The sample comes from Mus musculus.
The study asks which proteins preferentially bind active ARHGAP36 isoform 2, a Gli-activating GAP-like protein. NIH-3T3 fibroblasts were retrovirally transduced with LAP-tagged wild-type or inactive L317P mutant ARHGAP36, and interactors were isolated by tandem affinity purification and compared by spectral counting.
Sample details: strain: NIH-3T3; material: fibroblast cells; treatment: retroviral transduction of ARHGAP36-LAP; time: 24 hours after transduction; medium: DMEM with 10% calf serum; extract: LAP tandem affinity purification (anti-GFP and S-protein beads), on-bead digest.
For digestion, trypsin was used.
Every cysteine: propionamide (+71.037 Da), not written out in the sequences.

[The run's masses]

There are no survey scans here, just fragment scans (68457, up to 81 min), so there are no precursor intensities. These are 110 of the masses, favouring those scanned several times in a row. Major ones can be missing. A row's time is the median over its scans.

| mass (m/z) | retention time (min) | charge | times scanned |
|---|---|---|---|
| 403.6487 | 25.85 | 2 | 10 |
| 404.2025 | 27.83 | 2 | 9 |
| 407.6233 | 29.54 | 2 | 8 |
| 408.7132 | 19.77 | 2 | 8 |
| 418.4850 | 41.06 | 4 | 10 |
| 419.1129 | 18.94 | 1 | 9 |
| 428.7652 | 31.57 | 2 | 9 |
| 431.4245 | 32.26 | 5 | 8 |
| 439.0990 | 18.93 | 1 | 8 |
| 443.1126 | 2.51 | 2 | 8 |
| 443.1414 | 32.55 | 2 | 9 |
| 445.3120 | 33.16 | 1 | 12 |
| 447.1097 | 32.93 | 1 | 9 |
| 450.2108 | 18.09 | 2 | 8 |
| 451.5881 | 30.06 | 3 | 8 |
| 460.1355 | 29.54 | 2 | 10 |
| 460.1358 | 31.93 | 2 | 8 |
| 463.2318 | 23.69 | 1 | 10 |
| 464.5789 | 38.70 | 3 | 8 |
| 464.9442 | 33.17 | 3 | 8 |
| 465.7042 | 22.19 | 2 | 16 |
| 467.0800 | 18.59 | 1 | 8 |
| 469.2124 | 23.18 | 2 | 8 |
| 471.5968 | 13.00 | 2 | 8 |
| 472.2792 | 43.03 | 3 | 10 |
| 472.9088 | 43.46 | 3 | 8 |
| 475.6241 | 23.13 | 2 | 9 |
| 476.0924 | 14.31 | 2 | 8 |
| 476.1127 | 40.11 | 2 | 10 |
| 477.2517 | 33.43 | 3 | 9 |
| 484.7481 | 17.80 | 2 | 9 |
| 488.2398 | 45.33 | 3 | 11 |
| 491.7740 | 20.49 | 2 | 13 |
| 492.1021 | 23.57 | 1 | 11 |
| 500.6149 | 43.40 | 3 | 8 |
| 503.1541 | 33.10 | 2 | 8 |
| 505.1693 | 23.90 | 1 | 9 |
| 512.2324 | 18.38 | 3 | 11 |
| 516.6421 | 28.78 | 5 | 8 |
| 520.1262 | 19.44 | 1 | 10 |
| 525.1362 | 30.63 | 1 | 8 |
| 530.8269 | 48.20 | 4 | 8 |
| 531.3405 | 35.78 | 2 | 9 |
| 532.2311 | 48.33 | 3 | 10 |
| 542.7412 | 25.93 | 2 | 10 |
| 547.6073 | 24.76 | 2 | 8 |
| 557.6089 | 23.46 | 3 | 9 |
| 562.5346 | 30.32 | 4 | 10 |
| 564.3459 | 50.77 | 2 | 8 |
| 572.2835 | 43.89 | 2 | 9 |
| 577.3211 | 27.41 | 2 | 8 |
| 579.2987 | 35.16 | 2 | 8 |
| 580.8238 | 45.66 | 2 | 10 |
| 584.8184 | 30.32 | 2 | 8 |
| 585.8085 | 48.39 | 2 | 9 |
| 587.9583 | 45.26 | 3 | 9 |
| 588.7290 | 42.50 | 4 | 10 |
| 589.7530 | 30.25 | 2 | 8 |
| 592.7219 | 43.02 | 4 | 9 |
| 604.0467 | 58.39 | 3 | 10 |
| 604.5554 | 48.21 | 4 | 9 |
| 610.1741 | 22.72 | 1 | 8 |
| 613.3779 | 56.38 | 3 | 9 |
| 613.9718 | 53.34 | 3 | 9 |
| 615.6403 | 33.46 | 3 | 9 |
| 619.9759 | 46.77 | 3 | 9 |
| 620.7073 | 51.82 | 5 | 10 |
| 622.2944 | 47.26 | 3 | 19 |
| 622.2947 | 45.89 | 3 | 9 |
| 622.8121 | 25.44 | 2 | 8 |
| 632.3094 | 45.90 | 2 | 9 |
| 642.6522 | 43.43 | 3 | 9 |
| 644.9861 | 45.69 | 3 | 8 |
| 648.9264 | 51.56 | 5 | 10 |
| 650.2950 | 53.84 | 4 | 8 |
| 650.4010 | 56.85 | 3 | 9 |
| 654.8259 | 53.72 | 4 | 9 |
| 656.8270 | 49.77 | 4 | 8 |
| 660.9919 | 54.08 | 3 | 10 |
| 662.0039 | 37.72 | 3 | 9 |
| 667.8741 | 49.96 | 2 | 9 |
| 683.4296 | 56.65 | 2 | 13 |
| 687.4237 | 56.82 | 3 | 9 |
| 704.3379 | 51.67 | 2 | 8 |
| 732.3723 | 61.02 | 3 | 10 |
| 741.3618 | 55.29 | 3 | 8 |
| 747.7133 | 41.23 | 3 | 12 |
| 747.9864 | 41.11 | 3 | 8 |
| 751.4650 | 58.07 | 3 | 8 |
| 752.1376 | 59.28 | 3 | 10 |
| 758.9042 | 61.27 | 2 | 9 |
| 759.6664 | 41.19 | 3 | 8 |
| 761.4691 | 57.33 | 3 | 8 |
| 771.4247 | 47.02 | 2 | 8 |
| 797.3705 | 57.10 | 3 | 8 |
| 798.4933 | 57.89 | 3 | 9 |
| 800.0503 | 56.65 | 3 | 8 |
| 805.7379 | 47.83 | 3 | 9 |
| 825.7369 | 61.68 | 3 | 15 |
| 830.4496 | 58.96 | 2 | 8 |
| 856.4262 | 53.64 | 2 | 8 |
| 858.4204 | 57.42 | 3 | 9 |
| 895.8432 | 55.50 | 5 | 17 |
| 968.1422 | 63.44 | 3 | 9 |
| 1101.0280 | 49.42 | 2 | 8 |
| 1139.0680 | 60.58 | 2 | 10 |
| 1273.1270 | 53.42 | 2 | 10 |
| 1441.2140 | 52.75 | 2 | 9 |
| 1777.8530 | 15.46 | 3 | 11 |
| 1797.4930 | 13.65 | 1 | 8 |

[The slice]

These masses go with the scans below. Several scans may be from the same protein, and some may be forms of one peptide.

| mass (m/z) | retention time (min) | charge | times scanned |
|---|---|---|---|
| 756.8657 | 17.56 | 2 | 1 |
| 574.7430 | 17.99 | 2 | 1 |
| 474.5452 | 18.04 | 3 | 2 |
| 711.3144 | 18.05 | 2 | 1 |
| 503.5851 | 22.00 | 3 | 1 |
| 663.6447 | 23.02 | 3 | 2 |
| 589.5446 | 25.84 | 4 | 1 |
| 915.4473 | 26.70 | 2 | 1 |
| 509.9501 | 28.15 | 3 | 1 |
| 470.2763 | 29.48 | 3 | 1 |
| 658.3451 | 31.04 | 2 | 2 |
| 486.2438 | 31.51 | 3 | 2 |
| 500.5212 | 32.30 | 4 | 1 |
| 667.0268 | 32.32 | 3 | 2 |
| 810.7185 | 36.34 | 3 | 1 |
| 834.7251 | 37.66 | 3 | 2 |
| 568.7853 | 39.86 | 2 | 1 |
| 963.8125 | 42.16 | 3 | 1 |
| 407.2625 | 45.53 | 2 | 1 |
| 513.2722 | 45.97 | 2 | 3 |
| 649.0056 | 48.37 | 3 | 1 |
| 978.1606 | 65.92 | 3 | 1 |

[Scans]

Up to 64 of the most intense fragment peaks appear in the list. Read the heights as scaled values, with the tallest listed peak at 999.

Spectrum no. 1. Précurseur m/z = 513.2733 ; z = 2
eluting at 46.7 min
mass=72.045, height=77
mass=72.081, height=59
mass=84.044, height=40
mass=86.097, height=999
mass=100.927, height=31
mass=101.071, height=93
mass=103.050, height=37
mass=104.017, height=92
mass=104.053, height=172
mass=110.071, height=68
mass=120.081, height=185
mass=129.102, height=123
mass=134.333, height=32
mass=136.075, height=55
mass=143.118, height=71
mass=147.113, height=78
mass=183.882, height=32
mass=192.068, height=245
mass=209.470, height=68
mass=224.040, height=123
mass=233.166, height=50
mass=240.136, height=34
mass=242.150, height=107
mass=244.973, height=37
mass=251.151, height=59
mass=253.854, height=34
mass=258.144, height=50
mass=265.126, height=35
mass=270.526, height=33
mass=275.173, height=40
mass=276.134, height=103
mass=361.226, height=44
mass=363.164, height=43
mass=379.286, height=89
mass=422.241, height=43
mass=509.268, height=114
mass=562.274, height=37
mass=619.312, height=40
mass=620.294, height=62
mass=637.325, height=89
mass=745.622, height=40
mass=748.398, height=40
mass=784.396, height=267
Suggested sequence: AGIFQSFQK
Match confidence: confident
Source protein: Probable ATP-dependent RNA helicase DDX28 (Ddx28, Q9CWT6)
Ion assignments: [(84.044, "Q-NH3 immonium"), (86.097, "L/I immonium"), (101.071, "a2+"), (120.081, "F immonium"), (129.102, "y1-H2O+"), (147.113, "y1+"), (242.150, "b3+"), (258.144, "y2-NH3+"), (275.173, "y2+"), (276.134, "internal FQ"), (363.164, "internal FQS"), (422.241, "y3+"), (509.268, "y4+"), (619.312, "y5-H2O+"), (620.294, "y5-NH3+"), (637.325, "y5+"), (784.396, "y6+")]

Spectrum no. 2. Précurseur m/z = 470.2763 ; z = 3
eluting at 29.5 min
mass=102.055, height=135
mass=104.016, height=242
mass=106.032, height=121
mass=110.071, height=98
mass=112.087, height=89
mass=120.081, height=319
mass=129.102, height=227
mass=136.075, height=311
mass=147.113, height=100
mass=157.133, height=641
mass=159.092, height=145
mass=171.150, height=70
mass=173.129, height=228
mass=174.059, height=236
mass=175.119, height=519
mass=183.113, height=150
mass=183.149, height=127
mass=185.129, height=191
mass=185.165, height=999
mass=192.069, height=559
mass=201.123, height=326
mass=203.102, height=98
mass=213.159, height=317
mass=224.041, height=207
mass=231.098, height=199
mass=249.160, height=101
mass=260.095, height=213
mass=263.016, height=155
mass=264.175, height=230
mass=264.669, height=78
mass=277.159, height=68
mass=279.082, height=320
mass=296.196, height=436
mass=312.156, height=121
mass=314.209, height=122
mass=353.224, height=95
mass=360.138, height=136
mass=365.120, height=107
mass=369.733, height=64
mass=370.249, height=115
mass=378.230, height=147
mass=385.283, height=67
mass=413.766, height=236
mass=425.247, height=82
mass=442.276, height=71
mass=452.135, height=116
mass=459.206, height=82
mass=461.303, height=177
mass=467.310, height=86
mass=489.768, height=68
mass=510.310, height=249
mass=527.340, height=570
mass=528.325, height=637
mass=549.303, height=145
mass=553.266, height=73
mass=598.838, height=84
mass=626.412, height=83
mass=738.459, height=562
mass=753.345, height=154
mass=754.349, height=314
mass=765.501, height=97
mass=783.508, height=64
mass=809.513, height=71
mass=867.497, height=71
Suggested sequence: LVVTEEPIPQRK
Match confidence: confident
Source protein: Proliferation marker protein Ki-67 (Mki67, E9PVX6)
Ion assignments: [(102.055, "E immonium"), (112.087, "R-NH3 immonium"), (129.102, "y1-H2O+"), (147.113, "y1+"), (185.165, "a2+"), (213.159, "b2+"), (264.669, "y4++"), (360.138, "internal TEE"), (369.733, "y6++"), (425.247, "y7-H2O++"), (459.206, "internal VTEE"), (489.768, "y8-H2O++"), (528.325, "y4+"), (549.303, "y9++"), (598.838, "y10++"), (738.459, "y6+"), (867.497, "y7+")]

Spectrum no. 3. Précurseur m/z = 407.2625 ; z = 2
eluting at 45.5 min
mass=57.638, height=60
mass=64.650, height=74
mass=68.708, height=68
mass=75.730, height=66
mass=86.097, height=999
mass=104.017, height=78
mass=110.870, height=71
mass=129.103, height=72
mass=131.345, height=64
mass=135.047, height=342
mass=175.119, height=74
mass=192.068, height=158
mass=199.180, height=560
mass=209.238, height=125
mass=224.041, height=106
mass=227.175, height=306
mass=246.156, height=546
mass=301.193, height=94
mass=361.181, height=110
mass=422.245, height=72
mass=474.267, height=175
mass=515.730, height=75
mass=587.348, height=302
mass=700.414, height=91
Suggested sequence: LLILDAR
Match confidence: confident
Source protein: Phosphatidylinositol-3,5-bisphosphate 3-phosphatase MTMR3 (Mtmr3, Q8K296) (or a close relative)
Ion assignments: [(86.097, "L/I immonium"), (175.119, "y1+"), (199.180, "a2+"), (227.175, "b2+"), (246.156, "y2+"), (361.181, "y3+"), (474.267, "y4+"), (587.348, "y5+")]

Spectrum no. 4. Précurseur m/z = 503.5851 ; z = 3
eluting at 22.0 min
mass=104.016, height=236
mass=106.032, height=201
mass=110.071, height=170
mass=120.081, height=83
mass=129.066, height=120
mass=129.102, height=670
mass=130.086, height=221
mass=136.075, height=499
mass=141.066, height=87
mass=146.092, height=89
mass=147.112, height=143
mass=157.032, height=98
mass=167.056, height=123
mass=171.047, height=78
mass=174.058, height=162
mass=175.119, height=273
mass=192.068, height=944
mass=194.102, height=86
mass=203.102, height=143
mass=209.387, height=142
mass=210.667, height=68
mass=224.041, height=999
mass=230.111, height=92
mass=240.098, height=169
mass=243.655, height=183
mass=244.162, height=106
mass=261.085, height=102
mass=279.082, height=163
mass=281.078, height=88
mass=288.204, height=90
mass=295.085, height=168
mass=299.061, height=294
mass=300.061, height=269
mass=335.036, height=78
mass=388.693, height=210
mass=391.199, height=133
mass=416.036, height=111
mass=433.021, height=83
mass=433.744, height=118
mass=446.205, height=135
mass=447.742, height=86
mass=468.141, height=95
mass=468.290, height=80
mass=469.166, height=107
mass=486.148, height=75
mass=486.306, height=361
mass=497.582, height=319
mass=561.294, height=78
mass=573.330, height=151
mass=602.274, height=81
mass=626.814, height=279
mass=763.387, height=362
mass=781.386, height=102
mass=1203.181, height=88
Suggested sequence: QQSDRYSASPTLR
Match confidence: confident
Source protein: Proliferation marker protein Ki-67 (Mki67, E9PVX6)
Ion assignments: [(136.075, "Y immonium"), (175.119, "y1+"), (240.098, "b2-NH3+"), (243.655, "y4++"), (288.204, "y2+"), (447.742, "y8++"), (468.290, "y4-H2O+"), (486.306, "y4+"), (497.582, "precursor-H2O+++"), (573.330, "y5+"), (602.274, "b11-H2O++"), (626.814, "y11++")]

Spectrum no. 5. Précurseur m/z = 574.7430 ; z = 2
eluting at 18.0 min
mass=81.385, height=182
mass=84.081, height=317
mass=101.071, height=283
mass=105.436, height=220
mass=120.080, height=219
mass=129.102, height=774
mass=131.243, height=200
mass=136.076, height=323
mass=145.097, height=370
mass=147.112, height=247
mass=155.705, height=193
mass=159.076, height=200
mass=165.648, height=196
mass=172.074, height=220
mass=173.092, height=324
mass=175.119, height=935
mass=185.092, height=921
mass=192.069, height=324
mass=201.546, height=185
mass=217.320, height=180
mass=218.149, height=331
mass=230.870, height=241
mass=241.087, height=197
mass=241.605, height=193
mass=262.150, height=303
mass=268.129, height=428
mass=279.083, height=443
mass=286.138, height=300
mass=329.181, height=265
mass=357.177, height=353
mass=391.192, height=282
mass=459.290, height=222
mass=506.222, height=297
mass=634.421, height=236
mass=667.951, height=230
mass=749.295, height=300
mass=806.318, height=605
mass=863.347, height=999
Suggested sequence: [Acetyl]-AATGGGADDESR
Match confidence: confident
Source protein: Ankyrin repeat domain-containing protein 54 (Ankrd54, Q91WK7)
Ion assignments: [(145.097, "internal AT-CO"), (159.076, "internal TG"), (173.092, "internal AT"), (175.119, "y1+"), (185.092, "b2+"), (262.150, "y2+"), (268.129, "b3-H2O+"), (286.138, "b3+"), (391.192, "y3+"), (506.222, "y4+"), (806.318, "y8+"), (863.347, "y9+")]

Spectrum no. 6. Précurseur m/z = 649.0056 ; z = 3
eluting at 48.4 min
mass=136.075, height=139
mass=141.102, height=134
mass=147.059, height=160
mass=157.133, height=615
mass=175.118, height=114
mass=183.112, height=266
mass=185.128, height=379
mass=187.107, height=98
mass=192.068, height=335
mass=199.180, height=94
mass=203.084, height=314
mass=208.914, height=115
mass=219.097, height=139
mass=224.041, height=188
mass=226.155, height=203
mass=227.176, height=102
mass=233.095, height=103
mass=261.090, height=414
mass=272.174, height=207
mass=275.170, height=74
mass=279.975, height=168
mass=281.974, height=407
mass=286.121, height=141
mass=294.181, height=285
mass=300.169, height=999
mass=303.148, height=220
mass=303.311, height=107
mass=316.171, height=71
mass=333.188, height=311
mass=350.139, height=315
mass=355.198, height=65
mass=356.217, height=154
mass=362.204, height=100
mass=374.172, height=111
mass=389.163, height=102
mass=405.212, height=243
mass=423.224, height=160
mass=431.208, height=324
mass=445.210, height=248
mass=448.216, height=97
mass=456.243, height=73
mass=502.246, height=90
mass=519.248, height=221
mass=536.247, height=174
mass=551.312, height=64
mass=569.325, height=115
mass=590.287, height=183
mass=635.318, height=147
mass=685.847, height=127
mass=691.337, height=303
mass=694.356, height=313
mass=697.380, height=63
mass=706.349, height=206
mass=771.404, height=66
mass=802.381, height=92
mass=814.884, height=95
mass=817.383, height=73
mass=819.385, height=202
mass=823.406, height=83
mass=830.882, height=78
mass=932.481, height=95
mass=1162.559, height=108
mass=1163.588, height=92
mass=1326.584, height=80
Suggested sequence: AIMEIPKETLQTAADGTR
Match confidence: confident
Source protein: Proliferation marker protein Ki-67 (Mki67, E9PVX6)
Ion assignments: [(157.133, "a2+"), (175.118, "y1+"), (185.128, "b2+"), (316.171, "b3+"), (333.188, "y3+"), (355.198, "internal PKE"), (374.172, "internal IME"), (445.210, "b4+"), (448.216, "y4+"), (456.243, "internal PKET"), (519.248, "y5+"), (569.325, "internal PKETL"), (590.287, "y6+"), (685.847, "y13-NH3++"), (691.337, "y7+"), (694.356, "y13++"), (802.381, "y8-NH3+"), (819.385, "y8+"), (932.481, "y9+"), (1162.559, "y11+")]

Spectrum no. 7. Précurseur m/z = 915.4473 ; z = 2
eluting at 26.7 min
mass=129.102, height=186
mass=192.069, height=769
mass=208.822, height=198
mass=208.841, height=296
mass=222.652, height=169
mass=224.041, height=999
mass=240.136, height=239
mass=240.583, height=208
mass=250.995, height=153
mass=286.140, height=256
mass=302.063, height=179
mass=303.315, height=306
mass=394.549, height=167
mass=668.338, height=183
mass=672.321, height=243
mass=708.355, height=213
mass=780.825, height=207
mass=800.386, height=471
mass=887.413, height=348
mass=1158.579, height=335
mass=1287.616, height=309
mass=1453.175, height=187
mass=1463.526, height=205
Suggested sequence: DAVEKESALSPGEDVQR
Match confidence: fairly confident
Source protein: Procollagen C-endopeptidase enhancer 1 (Pcolce, Q61398)
Ion assignments: [(286.140, "b3+"), (672.321, "b6+"), (708.355, "y13++"), (800.386, "y7+"), (887.413, "y8+"), (1158.579, "y11+"), (1287.616, "y12+")]

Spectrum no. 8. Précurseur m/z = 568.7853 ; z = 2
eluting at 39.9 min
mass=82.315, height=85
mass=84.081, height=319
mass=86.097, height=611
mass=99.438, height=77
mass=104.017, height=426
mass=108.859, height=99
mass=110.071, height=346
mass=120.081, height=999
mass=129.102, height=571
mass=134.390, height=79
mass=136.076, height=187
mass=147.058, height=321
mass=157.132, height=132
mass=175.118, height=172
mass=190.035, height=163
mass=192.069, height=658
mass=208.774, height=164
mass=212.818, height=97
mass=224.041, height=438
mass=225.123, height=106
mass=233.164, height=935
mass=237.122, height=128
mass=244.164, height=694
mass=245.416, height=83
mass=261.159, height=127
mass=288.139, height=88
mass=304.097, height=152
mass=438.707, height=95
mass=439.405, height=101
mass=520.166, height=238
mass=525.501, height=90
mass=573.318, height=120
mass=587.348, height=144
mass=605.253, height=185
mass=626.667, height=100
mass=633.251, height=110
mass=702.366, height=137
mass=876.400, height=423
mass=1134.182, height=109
Suggested sequence: FLCETDIPK
Match confidence: confident
Source protein: Proliferation marker protein Ki-67 (Mki67, E9PVX6)
Ion assignments: [(84.081, "K-NH3 immonium"), (86.097, "L/I immonium"), (120.081, "F immonium"), (129.102, "y1-H2O+"), (233.164, "a2+"), (244.164, "y2+"), (261.159, "b2+"), (438.707, "y7++"), (520.166, "internal CETD"), (573.318, "y5+"), (702.366, "y6+"), (876.400, "y7+")]

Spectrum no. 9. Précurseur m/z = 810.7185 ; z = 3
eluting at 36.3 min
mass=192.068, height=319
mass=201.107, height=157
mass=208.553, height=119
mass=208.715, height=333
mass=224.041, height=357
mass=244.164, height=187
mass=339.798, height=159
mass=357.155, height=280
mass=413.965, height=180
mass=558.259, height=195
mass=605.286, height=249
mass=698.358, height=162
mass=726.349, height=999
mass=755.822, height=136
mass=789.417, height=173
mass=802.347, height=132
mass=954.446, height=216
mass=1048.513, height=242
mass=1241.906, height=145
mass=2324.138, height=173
Suggested sequence: GRDAGTPAPMQEGNGTTAIMETPK
Match confidence: fairly confident
Source protein: Proliferation marker protein Ki-67 (Mki67, E9PVX6)
Ion assignments: [(244.164, "y2+"), (357.155, "internal PMQ"), (558.259, "b6+"), (605.286, "y5+"), (698.358, "a8+"), (726.349, "b8+"), (789.417, "y7+"), (954.446, "b10+"), (1048.513, "y10+")]

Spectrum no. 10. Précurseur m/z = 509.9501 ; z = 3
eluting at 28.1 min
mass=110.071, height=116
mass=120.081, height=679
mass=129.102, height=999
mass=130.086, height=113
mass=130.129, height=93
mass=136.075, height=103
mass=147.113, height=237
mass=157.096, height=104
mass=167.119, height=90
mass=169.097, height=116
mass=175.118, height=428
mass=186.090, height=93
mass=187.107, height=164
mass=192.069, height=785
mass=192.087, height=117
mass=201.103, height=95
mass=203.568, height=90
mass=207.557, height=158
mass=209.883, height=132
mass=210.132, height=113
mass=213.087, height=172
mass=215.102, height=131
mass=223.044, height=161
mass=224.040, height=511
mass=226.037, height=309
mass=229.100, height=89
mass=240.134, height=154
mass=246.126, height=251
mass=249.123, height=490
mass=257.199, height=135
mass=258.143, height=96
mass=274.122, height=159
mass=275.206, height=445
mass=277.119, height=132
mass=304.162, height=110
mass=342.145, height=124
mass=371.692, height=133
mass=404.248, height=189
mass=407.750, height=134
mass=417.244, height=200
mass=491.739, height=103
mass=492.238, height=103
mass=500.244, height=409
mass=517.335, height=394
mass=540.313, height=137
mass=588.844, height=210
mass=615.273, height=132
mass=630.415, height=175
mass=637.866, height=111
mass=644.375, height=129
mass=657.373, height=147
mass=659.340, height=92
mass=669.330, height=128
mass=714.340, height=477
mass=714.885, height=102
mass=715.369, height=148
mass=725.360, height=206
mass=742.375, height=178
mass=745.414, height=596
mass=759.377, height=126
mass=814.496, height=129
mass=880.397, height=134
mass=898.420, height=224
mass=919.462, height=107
Suggested sequence: VDVREDPSILEKK
Match confidence: confident
Source protein: Proliferation marker protein Ki-67 (Mki67, E9PVX6)
Ion assignments: [(129.102, "y1-H2O+"), (130.086, "y1-NH3+"), (147.113, "y1+"), (187.107, "a2+"), (215.102, "b2+"), (275.206, "y2+"), (404.248, "y3+"), (407.750, "y7++"), (500.244, "internal DVRE"), (517.335, "y4+"), (630.415, "y5+"), (657.373, "y11++"), (714.340, "b6+"), (714.885, "y12++"), (814.496, "y7+"), (898.420, "b8+")]

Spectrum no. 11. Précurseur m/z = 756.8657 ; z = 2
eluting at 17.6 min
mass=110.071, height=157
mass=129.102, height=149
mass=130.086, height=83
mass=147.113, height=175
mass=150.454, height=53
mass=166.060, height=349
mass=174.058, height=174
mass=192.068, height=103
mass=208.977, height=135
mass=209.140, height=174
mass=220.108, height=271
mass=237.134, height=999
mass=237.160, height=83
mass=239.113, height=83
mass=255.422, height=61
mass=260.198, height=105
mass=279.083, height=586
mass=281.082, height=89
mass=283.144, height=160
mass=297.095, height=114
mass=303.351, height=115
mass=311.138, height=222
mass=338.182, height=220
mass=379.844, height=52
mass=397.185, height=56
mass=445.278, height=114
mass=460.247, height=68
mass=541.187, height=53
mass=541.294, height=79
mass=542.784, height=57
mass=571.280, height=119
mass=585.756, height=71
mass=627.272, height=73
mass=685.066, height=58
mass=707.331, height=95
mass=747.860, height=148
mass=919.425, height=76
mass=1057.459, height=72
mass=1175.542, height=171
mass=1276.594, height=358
Suggested sequence: VHTTQEQEDNAIK
Match confidence: confident
Source protein: Proliferation marker protein Ki-67 (Mki67, E9PVX6)
Ion assignments: [(110.071, "H immonium"), (129.102, "y1-H2O+"), (130.086, "y1-NH3+"), (147.113, "y1+"), (209.140, "a2+"), (237.134, "b2+"), (239.113, "internal HT"), (260.198, "y2+"), (338.182, "b3+"), (445.278, "y4+"), (627.272, "b11++"), (707.331, "y12++"), (747.860, "precursor-H2O++"), (1057.459, "y9-NH3+"), (1175.542, "y10+"), (1276.594, "y11+")]

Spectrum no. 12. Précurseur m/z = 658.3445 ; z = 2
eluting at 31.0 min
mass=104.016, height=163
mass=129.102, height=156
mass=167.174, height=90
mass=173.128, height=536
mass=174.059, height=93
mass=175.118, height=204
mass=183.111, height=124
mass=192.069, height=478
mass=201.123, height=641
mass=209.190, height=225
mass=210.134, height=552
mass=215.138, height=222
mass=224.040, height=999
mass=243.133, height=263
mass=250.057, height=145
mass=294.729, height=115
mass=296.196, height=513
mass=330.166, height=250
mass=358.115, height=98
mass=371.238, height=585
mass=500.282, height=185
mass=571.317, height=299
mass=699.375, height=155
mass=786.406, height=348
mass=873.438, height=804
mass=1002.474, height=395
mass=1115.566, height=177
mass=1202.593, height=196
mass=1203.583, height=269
Suggested sequence: ISLESSQAEPVR
Match confidence: confident
Source protein: Proliferation marker protein Ki-67 (Mki67, E9PVX6)
Ion assignments: [(173.128, "a2+"), (175.118, "y1+"), (183.111, "b2-H2O+"), (201.123, "b2+"), (215.138, "internal LE-CO"), (243.133, "internal LE"), (296.196, "b3-H2O+"), (330.166, "internal SLE"), (371.238, "y3+"), (500.282, "y4+"), (571.317, "y5+"), (699.375, "y6+"), (786.406, "y7+"), (873.438, "y8+"), (1002.474, "y9+"), (1115.566, "y10+"), (1202.593, "y11+")]

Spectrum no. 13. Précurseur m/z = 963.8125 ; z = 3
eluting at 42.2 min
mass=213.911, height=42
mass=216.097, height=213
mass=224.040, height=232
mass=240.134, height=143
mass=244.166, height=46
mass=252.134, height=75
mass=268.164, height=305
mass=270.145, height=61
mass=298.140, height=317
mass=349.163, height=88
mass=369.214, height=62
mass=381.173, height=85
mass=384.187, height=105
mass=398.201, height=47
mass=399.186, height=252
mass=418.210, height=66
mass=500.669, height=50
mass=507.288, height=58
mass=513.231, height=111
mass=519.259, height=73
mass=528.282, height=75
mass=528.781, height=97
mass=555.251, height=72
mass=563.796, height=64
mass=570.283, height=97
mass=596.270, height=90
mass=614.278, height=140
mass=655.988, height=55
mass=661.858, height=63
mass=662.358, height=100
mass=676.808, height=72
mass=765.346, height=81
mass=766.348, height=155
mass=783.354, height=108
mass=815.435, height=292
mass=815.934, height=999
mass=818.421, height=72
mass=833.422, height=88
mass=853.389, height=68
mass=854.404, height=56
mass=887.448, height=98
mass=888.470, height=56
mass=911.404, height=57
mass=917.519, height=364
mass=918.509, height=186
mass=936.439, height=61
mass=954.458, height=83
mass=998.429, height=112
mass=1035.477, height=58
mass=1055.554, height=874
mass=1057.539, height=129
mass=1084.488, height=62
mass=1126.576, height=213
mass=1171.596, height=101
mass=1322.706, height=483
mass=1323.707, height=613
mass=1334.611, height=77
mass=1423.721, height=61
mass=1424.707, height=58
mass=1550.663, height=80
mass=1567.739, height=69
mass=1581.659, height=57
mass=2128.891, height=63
Suggested sequence: SQPAETPEASPATQATPVAPAAPSITCPK
Match confidence: fairly confident
Source protein: Procollagen C-endopeptidase enhancer 1 (Pcolce, Q61398)
Ion assignments: [(216.097, "b2+"), (240.134, "internal APA"), (244.166, "y2+"), (252.134, "internal PAT-H2O"), (268.164, "internal PVA"), (270.145, "internal PAT"), (298.140, "internal PAE"), (369.214, "internal ATPV"), (384.187, "b4+"), (398.201, "internal PATQ"), (399.186, "internal PAET"), (418.210, "y3+"), (507.288, "internal PVAPAA"), (513.231, "b5+"), (519.259, "y4+"), (528.282, "y10++"), (528.781, "y10++ isotope"), (563.796, "y11++"), (570.283, "internal PATQAT"), (596.270, "b6-H2O+"), (614.278, "b6+"), (661.858, "y13++"), (662.358, "y13++ isotope"), (887.448, "y8+"), (911.404, "b9+"), (998.429, "b10+"), (1055.554, "y10+"), (1126.576, "y11+"), (1322.706, "y13+"), (1323.707, "y13+ isotope"), (1567.739, "b16+")]

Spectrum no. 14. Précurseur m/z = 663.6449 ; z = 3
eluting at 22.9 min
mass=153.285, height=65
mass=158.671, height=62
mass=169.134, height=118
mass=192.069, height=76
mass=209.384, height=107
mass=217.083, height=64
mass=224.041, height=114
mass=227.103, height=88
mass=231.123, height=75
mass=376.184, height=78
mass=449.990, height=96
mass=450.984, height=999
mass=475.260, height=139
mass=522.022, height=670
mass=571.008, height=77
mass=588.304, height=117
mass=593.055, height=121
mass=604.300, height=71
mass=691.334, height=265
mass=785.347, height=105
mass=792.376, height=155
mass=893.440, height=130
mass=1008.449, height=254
Suggested sequence: MPDKSPEPVDTTSETQAR
Match confidence: fairly confident
Source protein: Proliferation marker protein Ki-67 (Mki67, E9PVX6)
Ion assignments: [(475.260, "y4+"), (604.300, "y5+"), (691.334, "y6+"), (785.347, "b7+"), (792.376, "y7+"), (893.440, "y8+"), (1008.449, "y9+")]

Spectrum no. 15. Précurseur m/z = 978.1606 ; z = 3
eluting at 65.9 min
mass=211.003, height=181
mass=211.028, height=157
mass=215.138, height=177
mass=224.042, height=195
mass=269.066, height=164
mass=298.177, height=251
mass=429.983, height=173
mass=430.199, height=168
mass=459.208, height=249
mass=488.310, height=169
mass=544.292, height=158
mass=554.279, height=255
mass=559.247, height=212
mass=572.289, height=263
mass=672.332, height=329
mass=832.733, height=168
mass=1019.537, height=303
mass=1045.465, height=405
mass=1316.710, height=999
Suggested sequence: TLEDLPGFQELCQAPSLVMDSVIVEK
Match confidence: tentative
Source protein: Proliferation marker protein Ki-67 (Mki67, E9PVX6), if the peptide is right
Ion assignments: [(215.138, "b2+"), (298.177, "internal PSL"), (459.208, "b4+"), (488.310, "y4+"), (554.279, "b5-H2O+"), (559.247, "internal PGFQE"), (572.289, "b5+"), (672.332, "internal PGFQEL"), (1019.537, "y9+"), (1316.710, "y12+")]

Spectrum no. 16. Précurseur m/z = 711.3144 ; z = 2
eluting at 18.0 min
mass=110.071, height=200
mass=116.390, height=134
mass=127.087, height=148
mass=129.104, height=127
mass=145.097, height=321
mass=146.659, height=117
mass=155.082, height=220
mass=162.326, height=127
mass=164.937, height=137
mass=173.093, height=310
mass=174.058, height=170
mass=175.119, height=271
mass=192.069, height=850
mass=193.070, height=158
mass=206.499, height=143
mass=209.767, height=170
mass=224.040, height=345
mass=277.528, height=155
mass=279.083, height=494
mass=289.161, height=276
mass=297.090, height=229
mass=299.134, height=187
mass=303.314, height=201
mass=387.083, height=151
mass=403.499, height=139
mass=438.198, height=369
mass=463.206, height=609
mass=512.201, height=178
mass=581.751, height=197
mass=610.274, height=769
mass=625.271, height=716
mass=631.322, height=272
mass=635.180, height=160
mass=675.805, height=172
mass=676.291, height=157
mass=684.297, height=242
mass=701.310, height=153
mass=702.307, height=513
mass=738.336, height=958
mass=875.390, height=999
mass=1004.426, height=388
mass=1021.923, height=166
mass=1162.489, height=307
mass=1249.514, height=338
Suggested sequence: ATSGTEHQFCGGR
Match confidence: confident
Source protein: Procollagen C-endopeptidase enhancer 1 (Pcolce, Q61398)
Ion assignments: [(110.071, "H immonium"), (145.097, "a2+"), (155.082, "b2-H2O+"), (173.093, "b2+"), (175.119, "y1+"), (289.161, "y3+"), (299.134, "b4-H2O+"), (438.198, "y7++"), (463.206, "y4+"), (581.751, "y10++"), (610.274, "y5+"), (625.271, "y11++"), (675.805, "y12++"), (684.297, "b7+"), (702.307, "precursor-H2O++"), (738.336, "y6+"), (875.390, "y7+"), (1004.426, "y8+"), (1162.489, "y10+"), (1249.514, "y11+")]

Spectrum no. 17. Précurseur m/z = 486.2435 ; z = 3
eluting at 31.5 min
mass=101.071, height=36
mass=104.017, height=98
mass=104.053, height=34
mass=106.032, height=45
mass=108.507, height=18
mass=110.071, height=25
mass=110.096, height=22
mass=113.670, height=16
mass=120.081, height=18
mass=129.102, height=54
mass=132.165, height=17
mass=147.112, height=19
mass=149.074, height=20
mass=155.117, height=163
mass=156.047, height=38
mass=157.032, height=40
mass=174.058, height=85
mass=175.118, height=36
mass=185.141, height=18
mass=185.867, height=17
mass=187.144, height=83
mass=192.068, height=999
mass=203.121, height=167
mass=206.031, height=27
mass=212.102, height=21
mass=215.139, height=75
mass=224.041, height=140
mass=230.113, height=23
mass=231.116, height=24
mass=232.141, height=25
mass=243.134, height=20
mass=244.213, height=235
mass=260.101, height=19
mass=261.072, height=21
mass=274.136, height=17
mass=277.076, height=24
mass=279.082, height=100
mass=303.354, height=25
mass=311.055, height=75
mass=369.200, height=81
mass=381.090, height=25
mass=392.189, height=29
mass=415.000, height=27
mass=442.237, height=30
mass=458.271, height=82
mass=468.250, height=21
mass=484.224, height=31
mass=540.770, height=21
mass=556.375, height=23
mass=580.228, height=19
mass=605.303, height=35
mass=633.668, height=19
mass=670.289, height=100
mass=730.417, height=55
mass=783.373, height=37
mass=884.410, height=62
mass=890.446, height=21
Suggested sequence: VMQTLTLGEDHGR
Match confidence: confident
Source protein: Proliferation marker protein Ki-67 (Mki67, E9PVX6)
Ion assignments: [(101.071, "Q immonium"), (104.053, "M immonium"), (110.071, "H immonium"), (175.118, "y1+"), (203.121, "a2+"), (231.116, "b2+"), (232.141, "y2+"), (369.200, "y3+"), (392.189, "y7++"), (484.224, "y4+"), (540.770, "y10-H2O++"), (605.303, "y11-NH3++"), (670.289, "y6+"), (783.373, "y7+"), (884.410, "y8+")]

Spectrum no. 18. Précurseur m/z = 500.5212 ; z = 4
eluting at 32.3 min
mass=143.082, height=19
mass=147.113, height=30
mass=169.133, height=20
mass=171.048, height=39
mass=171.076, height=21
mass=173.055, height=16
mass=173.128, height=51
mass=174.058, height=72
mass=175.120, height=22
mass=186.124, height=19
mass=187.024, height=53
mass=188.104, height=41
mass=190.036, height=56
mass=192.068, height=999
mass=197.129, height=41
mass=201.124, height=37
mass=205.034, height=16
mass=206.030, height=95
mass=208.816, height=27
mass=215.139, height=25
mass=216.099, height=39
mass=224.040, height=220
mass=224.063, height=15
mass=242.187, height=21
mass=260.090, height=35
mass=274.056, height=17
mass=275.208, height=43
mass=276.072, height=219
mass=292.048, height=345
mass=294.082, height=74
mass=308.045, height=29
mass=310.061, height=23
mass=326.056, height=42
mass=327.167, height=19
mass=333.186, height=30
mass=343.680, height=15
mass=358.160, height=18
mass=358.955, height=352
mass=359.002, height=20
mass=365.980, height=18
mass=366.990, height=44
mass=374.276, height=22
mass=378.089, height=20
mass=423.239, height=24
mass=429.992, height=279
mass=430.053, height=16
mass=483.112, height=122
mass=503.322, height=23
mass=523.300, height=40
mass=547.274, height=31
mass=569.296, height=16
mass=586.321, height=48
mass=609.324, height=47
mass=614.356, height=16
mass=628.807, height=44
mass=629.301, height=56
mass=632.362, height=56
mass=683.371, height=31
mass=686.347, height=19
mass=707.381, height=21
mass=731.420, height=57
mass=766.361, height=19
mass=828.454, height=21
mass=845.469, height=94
Suggested sequence: NTLKEPVGDSINVEEVKK
Match confidence: confident
Source protein: Proliferation marker protein Ki-67 (Mki67, E9PVX6)
Ion assignments: [(147.113, "y1+"), (188.104, "a2+"), (216.099, "b2+"), (275.208, "y2+"), (333.186, "b6-H2O++"), (374.276, "y3+"), (423.239, "y7++"), (503.322, "y4+"), (523.300, "y9++"), (569.296, "b5-NH3+"), (586.321, "b5+"), (609.324, "y11++"), (614.356, "y5-H2O+"), (632.362, "y5+"), (683.371, "b6+"), (707.381, "y13++"), (731.420, "y6+"), (828.454, "y7-NH3+"), (845.469, "y7+")]

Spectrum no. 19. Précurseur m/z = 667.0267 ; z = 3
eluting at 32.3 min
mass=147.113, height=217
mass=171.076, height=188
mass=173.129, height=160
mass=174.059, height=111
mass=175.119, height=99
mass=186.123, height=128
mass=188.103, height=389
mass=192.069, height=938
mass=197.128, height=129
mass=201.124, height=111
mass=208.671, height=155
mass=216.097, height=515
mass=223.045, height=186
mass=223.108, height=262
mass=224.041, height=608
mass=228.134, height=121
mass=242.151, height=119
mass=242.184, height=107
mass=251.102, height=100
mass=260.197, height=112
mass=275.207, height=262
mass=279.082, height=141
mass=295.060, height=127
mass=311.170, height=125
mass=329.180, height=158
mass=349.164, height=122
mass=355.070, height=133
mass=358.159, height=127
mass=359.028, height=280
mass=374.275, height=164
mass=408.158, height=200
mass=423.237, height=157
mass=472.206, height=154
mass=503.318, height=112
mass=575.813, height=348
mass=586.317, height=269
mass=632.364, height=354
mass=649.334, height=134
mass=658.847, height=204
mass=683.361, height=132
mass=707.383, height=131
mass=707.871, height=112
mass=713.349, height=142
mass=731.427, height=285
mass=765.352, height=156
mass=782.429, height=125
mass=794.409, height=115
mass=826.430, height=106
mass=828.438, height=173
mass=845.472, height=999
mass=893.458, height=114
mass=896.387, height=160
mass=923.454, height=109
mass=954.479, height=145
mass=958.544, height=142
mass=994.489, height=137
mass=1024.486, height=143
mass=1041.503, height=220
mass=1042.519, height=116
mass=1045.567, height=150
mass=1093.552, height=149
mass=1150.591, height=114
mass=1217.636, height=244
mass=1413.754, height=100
The same neutral mass as scan 18, at another charge and at about the same time. Shared peaks include that scan's y2+, y3+, y4+, y5+, y6+, y7+, y7++ and y13++.
Suggested sequence: NTLKEPVGDSINVEEVKK
Match confidence: confident
Source protein: Proliferation marker protein Ki-67 (Mki67, E9PVX6)
Ion assignments: [(147.113, "y1+"), (173.129, "internal SI-CO"), (188.103, "a2+"), (197.128, "internal PV"), (201.124, "internal SI"), (216.097, "b2+"), (228.134, "internal IN"), (242.184, "internal LK"), (275.207, "y2+"), (311.170, "b3-H2O+"), (329.180, "b3+"), (358.159, "internal VEE"), (374.275, "y3+"), (423.237, "y7++"), (472.206, "internal NVEE"), (503.318, "y4+"), (586.317, "b5+"), (632.364, "y5+"), (658.847, "y12++"), (683.361, "b6+"), (707.383, "y13++"), (731.427, "y6+"), (782.429, "b7+"), (828.438, "y7-NH3+"), (845.472, "y7+"), (954.479, "b9+"), (958.544, "y8+"), (1024.486, "b10-NH3+"), (1041.503, "b10+"), (1217.636, "y11+"), (1413.754, "y13+")]

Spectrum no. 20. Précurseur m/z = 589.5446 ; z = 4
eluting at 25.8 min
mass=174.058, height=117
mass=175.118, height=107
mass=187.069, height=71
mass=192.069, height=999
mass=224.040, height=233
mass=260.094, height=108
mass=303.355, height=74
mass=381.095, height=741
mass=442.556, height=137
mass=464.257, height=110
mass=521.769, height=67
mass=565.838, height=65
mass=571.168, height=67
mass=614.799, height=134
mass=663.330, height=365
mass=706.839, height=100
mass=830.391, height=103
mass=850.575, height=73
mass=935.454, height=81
Suggested sequence: DAVEKESALSPGEDVQRGPQSR
Match confidence: fairly confident
Source protein: Procollagen C-endopeptidase enhancer 1 (Pcolce, Q61398)
Ion assignments: [(175.118, "y1+"), (187.069, "b2+"), (442.556, "y12+++"), (464.257, "y8++"), (521.769, "y9++"), (614.799, "y11++"), (663.330, "y12++"), (706.839, "y13++"), (830.391, "b8+")]

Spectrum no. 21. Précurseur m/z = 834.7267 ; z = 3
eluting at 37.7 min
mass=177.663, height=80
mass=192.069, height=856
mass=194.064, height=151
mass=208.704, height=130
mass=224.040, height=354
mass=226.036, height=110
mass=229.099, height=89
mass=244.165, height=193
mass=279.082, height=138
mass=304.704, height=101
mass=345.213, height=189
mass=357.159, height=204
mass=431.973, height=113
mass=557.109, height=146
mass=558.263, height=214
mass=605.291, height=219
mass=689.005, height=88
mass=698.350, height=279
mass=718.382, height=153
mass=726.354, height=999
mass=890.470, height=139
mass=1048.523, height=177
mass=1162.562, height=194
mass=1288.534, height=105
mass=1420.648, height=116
Suggested sequence: GRDAGTPAPMQEENGTTAIMETPK
Match confidence: fairly confident
Source protein: Proliferation marker protein Ki-67 (Mki67, E9PVX6)
Ion assignments: [(229.099, "internal PM"), (244.165, "y2+"), (345.213, "y3+"), (357.159, "internal PMQ"), (558.263, "b6+"), (605.291, "y5+"), (718.382, "y6+"), (726.354, "b8+"), (890.470, "y8+"), (1048.523, "y10+"), (1162.562, "y11+"), (1420.648, "y13+")]

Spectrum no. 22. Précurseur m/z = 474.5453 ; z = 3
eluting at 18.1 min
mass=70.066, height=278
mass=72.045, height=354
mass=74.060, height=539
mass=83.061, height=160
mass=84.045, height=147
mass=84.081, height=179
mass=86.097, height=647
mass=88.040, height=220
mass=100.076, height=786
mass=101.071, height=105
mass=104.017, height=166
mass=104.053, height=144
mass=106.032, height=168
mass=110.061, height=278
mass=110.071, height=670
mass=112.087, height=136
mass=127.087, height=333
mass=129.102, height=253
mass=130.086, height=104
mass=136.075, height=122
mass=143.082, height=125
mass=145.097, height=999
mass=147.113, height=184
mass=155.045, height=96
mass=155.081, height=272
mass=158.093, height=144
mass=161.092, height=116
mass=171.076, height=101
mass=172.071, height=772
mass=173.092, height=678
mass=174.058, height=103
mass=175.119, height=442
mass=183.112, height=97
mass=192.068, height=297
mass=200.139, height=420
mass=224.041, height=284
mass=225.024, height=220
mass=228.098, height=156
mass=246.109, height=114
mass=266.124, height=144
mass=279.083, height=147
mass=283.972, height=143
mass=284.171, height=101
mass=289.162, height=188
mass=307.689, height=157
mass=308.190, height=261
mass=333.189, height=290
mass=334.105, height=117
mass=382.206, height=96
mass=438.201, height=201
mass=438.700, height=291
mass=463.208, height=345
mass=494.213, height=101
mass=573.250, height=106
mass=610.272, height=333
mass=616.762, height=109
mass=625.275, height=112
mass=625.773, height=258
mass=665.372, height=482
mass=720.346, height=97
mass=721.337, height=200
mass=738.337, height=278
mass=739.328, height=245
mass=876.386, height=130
Same neutral mass as scan 16, at another charge and at about the same time. Shared peaks include that scan's b2+, y1+, y3+, y4+, y5+, y6+, y7++ and y11++.
Suggested sequence: ATSGTEHQFCGGR
Match confidence: confident
Source protein: Procollagen C-endopeptidase enhancer 1 (Pcolce, Q61398)
Ion assignments: [(74.060, "T immonium"), (84.045, "E-H2O immonium"), (101.071, "Q immonium"), (110.071, "H immonium"), (112.087, "R-NH3 immonium"), (145.097, "a2+"), (155.081, "b2-H2O+"), (158.093, "y1-NH3+"), (173.092, "b2+"), (175.119, "y1+"), (228.098, "internal TSG-H2O"), (246.109, "internal TSG"), (289.162, "y3+"), (438.201, "y7++"), (463.208, "y4+"), (494.213, "y8-NH3++"), (573.250, "y10-NH3++"), (610.272, "y5+"), (616.762, "y11-NH3++"), (625.275, "y11++"), (738.337, "y6+")]

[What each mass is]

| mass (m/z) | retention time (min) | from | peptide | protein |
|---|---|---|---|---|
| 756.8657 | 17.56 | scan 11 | VHTTQEQEDNAIK | Mki67 |
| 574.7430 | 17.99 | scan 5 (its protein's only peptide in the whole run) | [Acetyl]-AATGGGADDESR | Ankrd54 (rests on one peptide) |
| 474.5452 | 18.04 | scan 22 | ATSGTEHQFCGGR | Pcolce |
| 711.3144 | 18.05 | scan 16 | ATSGTEHQFCGGR | Pcolce |
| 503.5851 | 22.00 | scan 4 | QQSDRYSASPTLR | Mki67 |
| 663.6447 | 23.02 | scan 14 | MPDKSPEPVDTTSETQAR | Mki67 |
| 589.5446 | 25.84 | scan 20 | DAVEKESALSPGEDVQRGPQSR | Pcolce |
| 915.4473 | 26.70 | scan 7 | DAVEKESALSPGEDVQR | Pcolce |
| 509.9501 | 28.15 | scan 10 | VDVREDPSILEKK | Mki67 |
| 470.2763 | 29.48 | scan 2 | LVVTEEPIPQRK | Mki67 |
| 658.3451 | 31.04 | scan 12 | ISLESSQAEPVR | Mki67 |
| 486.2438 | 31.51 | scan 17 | VMQTLTLGEDHGR | Mki67 |
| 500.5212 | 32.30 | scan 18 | NTLKEPVGDSINVEEVKK | Mki67 |
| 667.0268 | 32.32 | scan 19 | NTLKEPVGDSINVEEVKK | Mki67 |
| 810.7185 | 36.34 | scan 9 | GRDAGTPAPMQEGNGTTAIMETPK | Mki67 |
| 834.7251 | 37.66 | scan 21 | GRDAGTPAPMQEENGTTAIMETPK | Mki67 |
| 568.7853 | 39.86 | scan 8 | FLCETDIPK | Mki67 |
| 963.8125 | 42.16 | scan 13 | SQPAETPEASPATQATPVAPAAPSITCPK | Pcolce |
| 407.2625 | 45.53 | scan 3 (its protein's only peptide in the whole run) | LLILDAR | Mtmr3 (or a close relative) (rests on one peptide) |
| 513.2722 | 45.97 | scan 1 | AGIFQSFQK | Ddx28 |
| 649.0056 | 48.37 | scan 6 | AIMEIPKETLQTAADGTR | Mki67 |
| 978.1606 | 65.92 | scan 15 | TLEDLPGFQELCQAPSLVMDSVIVEK (uncertain) | Mki67, if the peptide is right |

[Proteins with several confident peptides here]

- Scans 2, 4, 6, 8, 9, 10, 11, 12, 14, 17, 18, 19 and 21: 12 peptides of Proliferation marker protein Ki-67 (Mki67, E9PVX6). These scans cover residues 547-555, 759-771, 1274-1297, 1627-1657, 1863-1886, 2088-2100, 2299-2310, 2345-2357, 2541-2558, 2564-2575 and 2691-2708 of its 3177 residues. Scan 15 may belong here too.
- Scans 7, 13, 16, 20 and 22: 4 peptides of Procollagen C-endopeptidase enhancer 1 (Pcolce, Q61398). These scans cover residues 149-161, 275-296 and 315-343 of its 468 residues.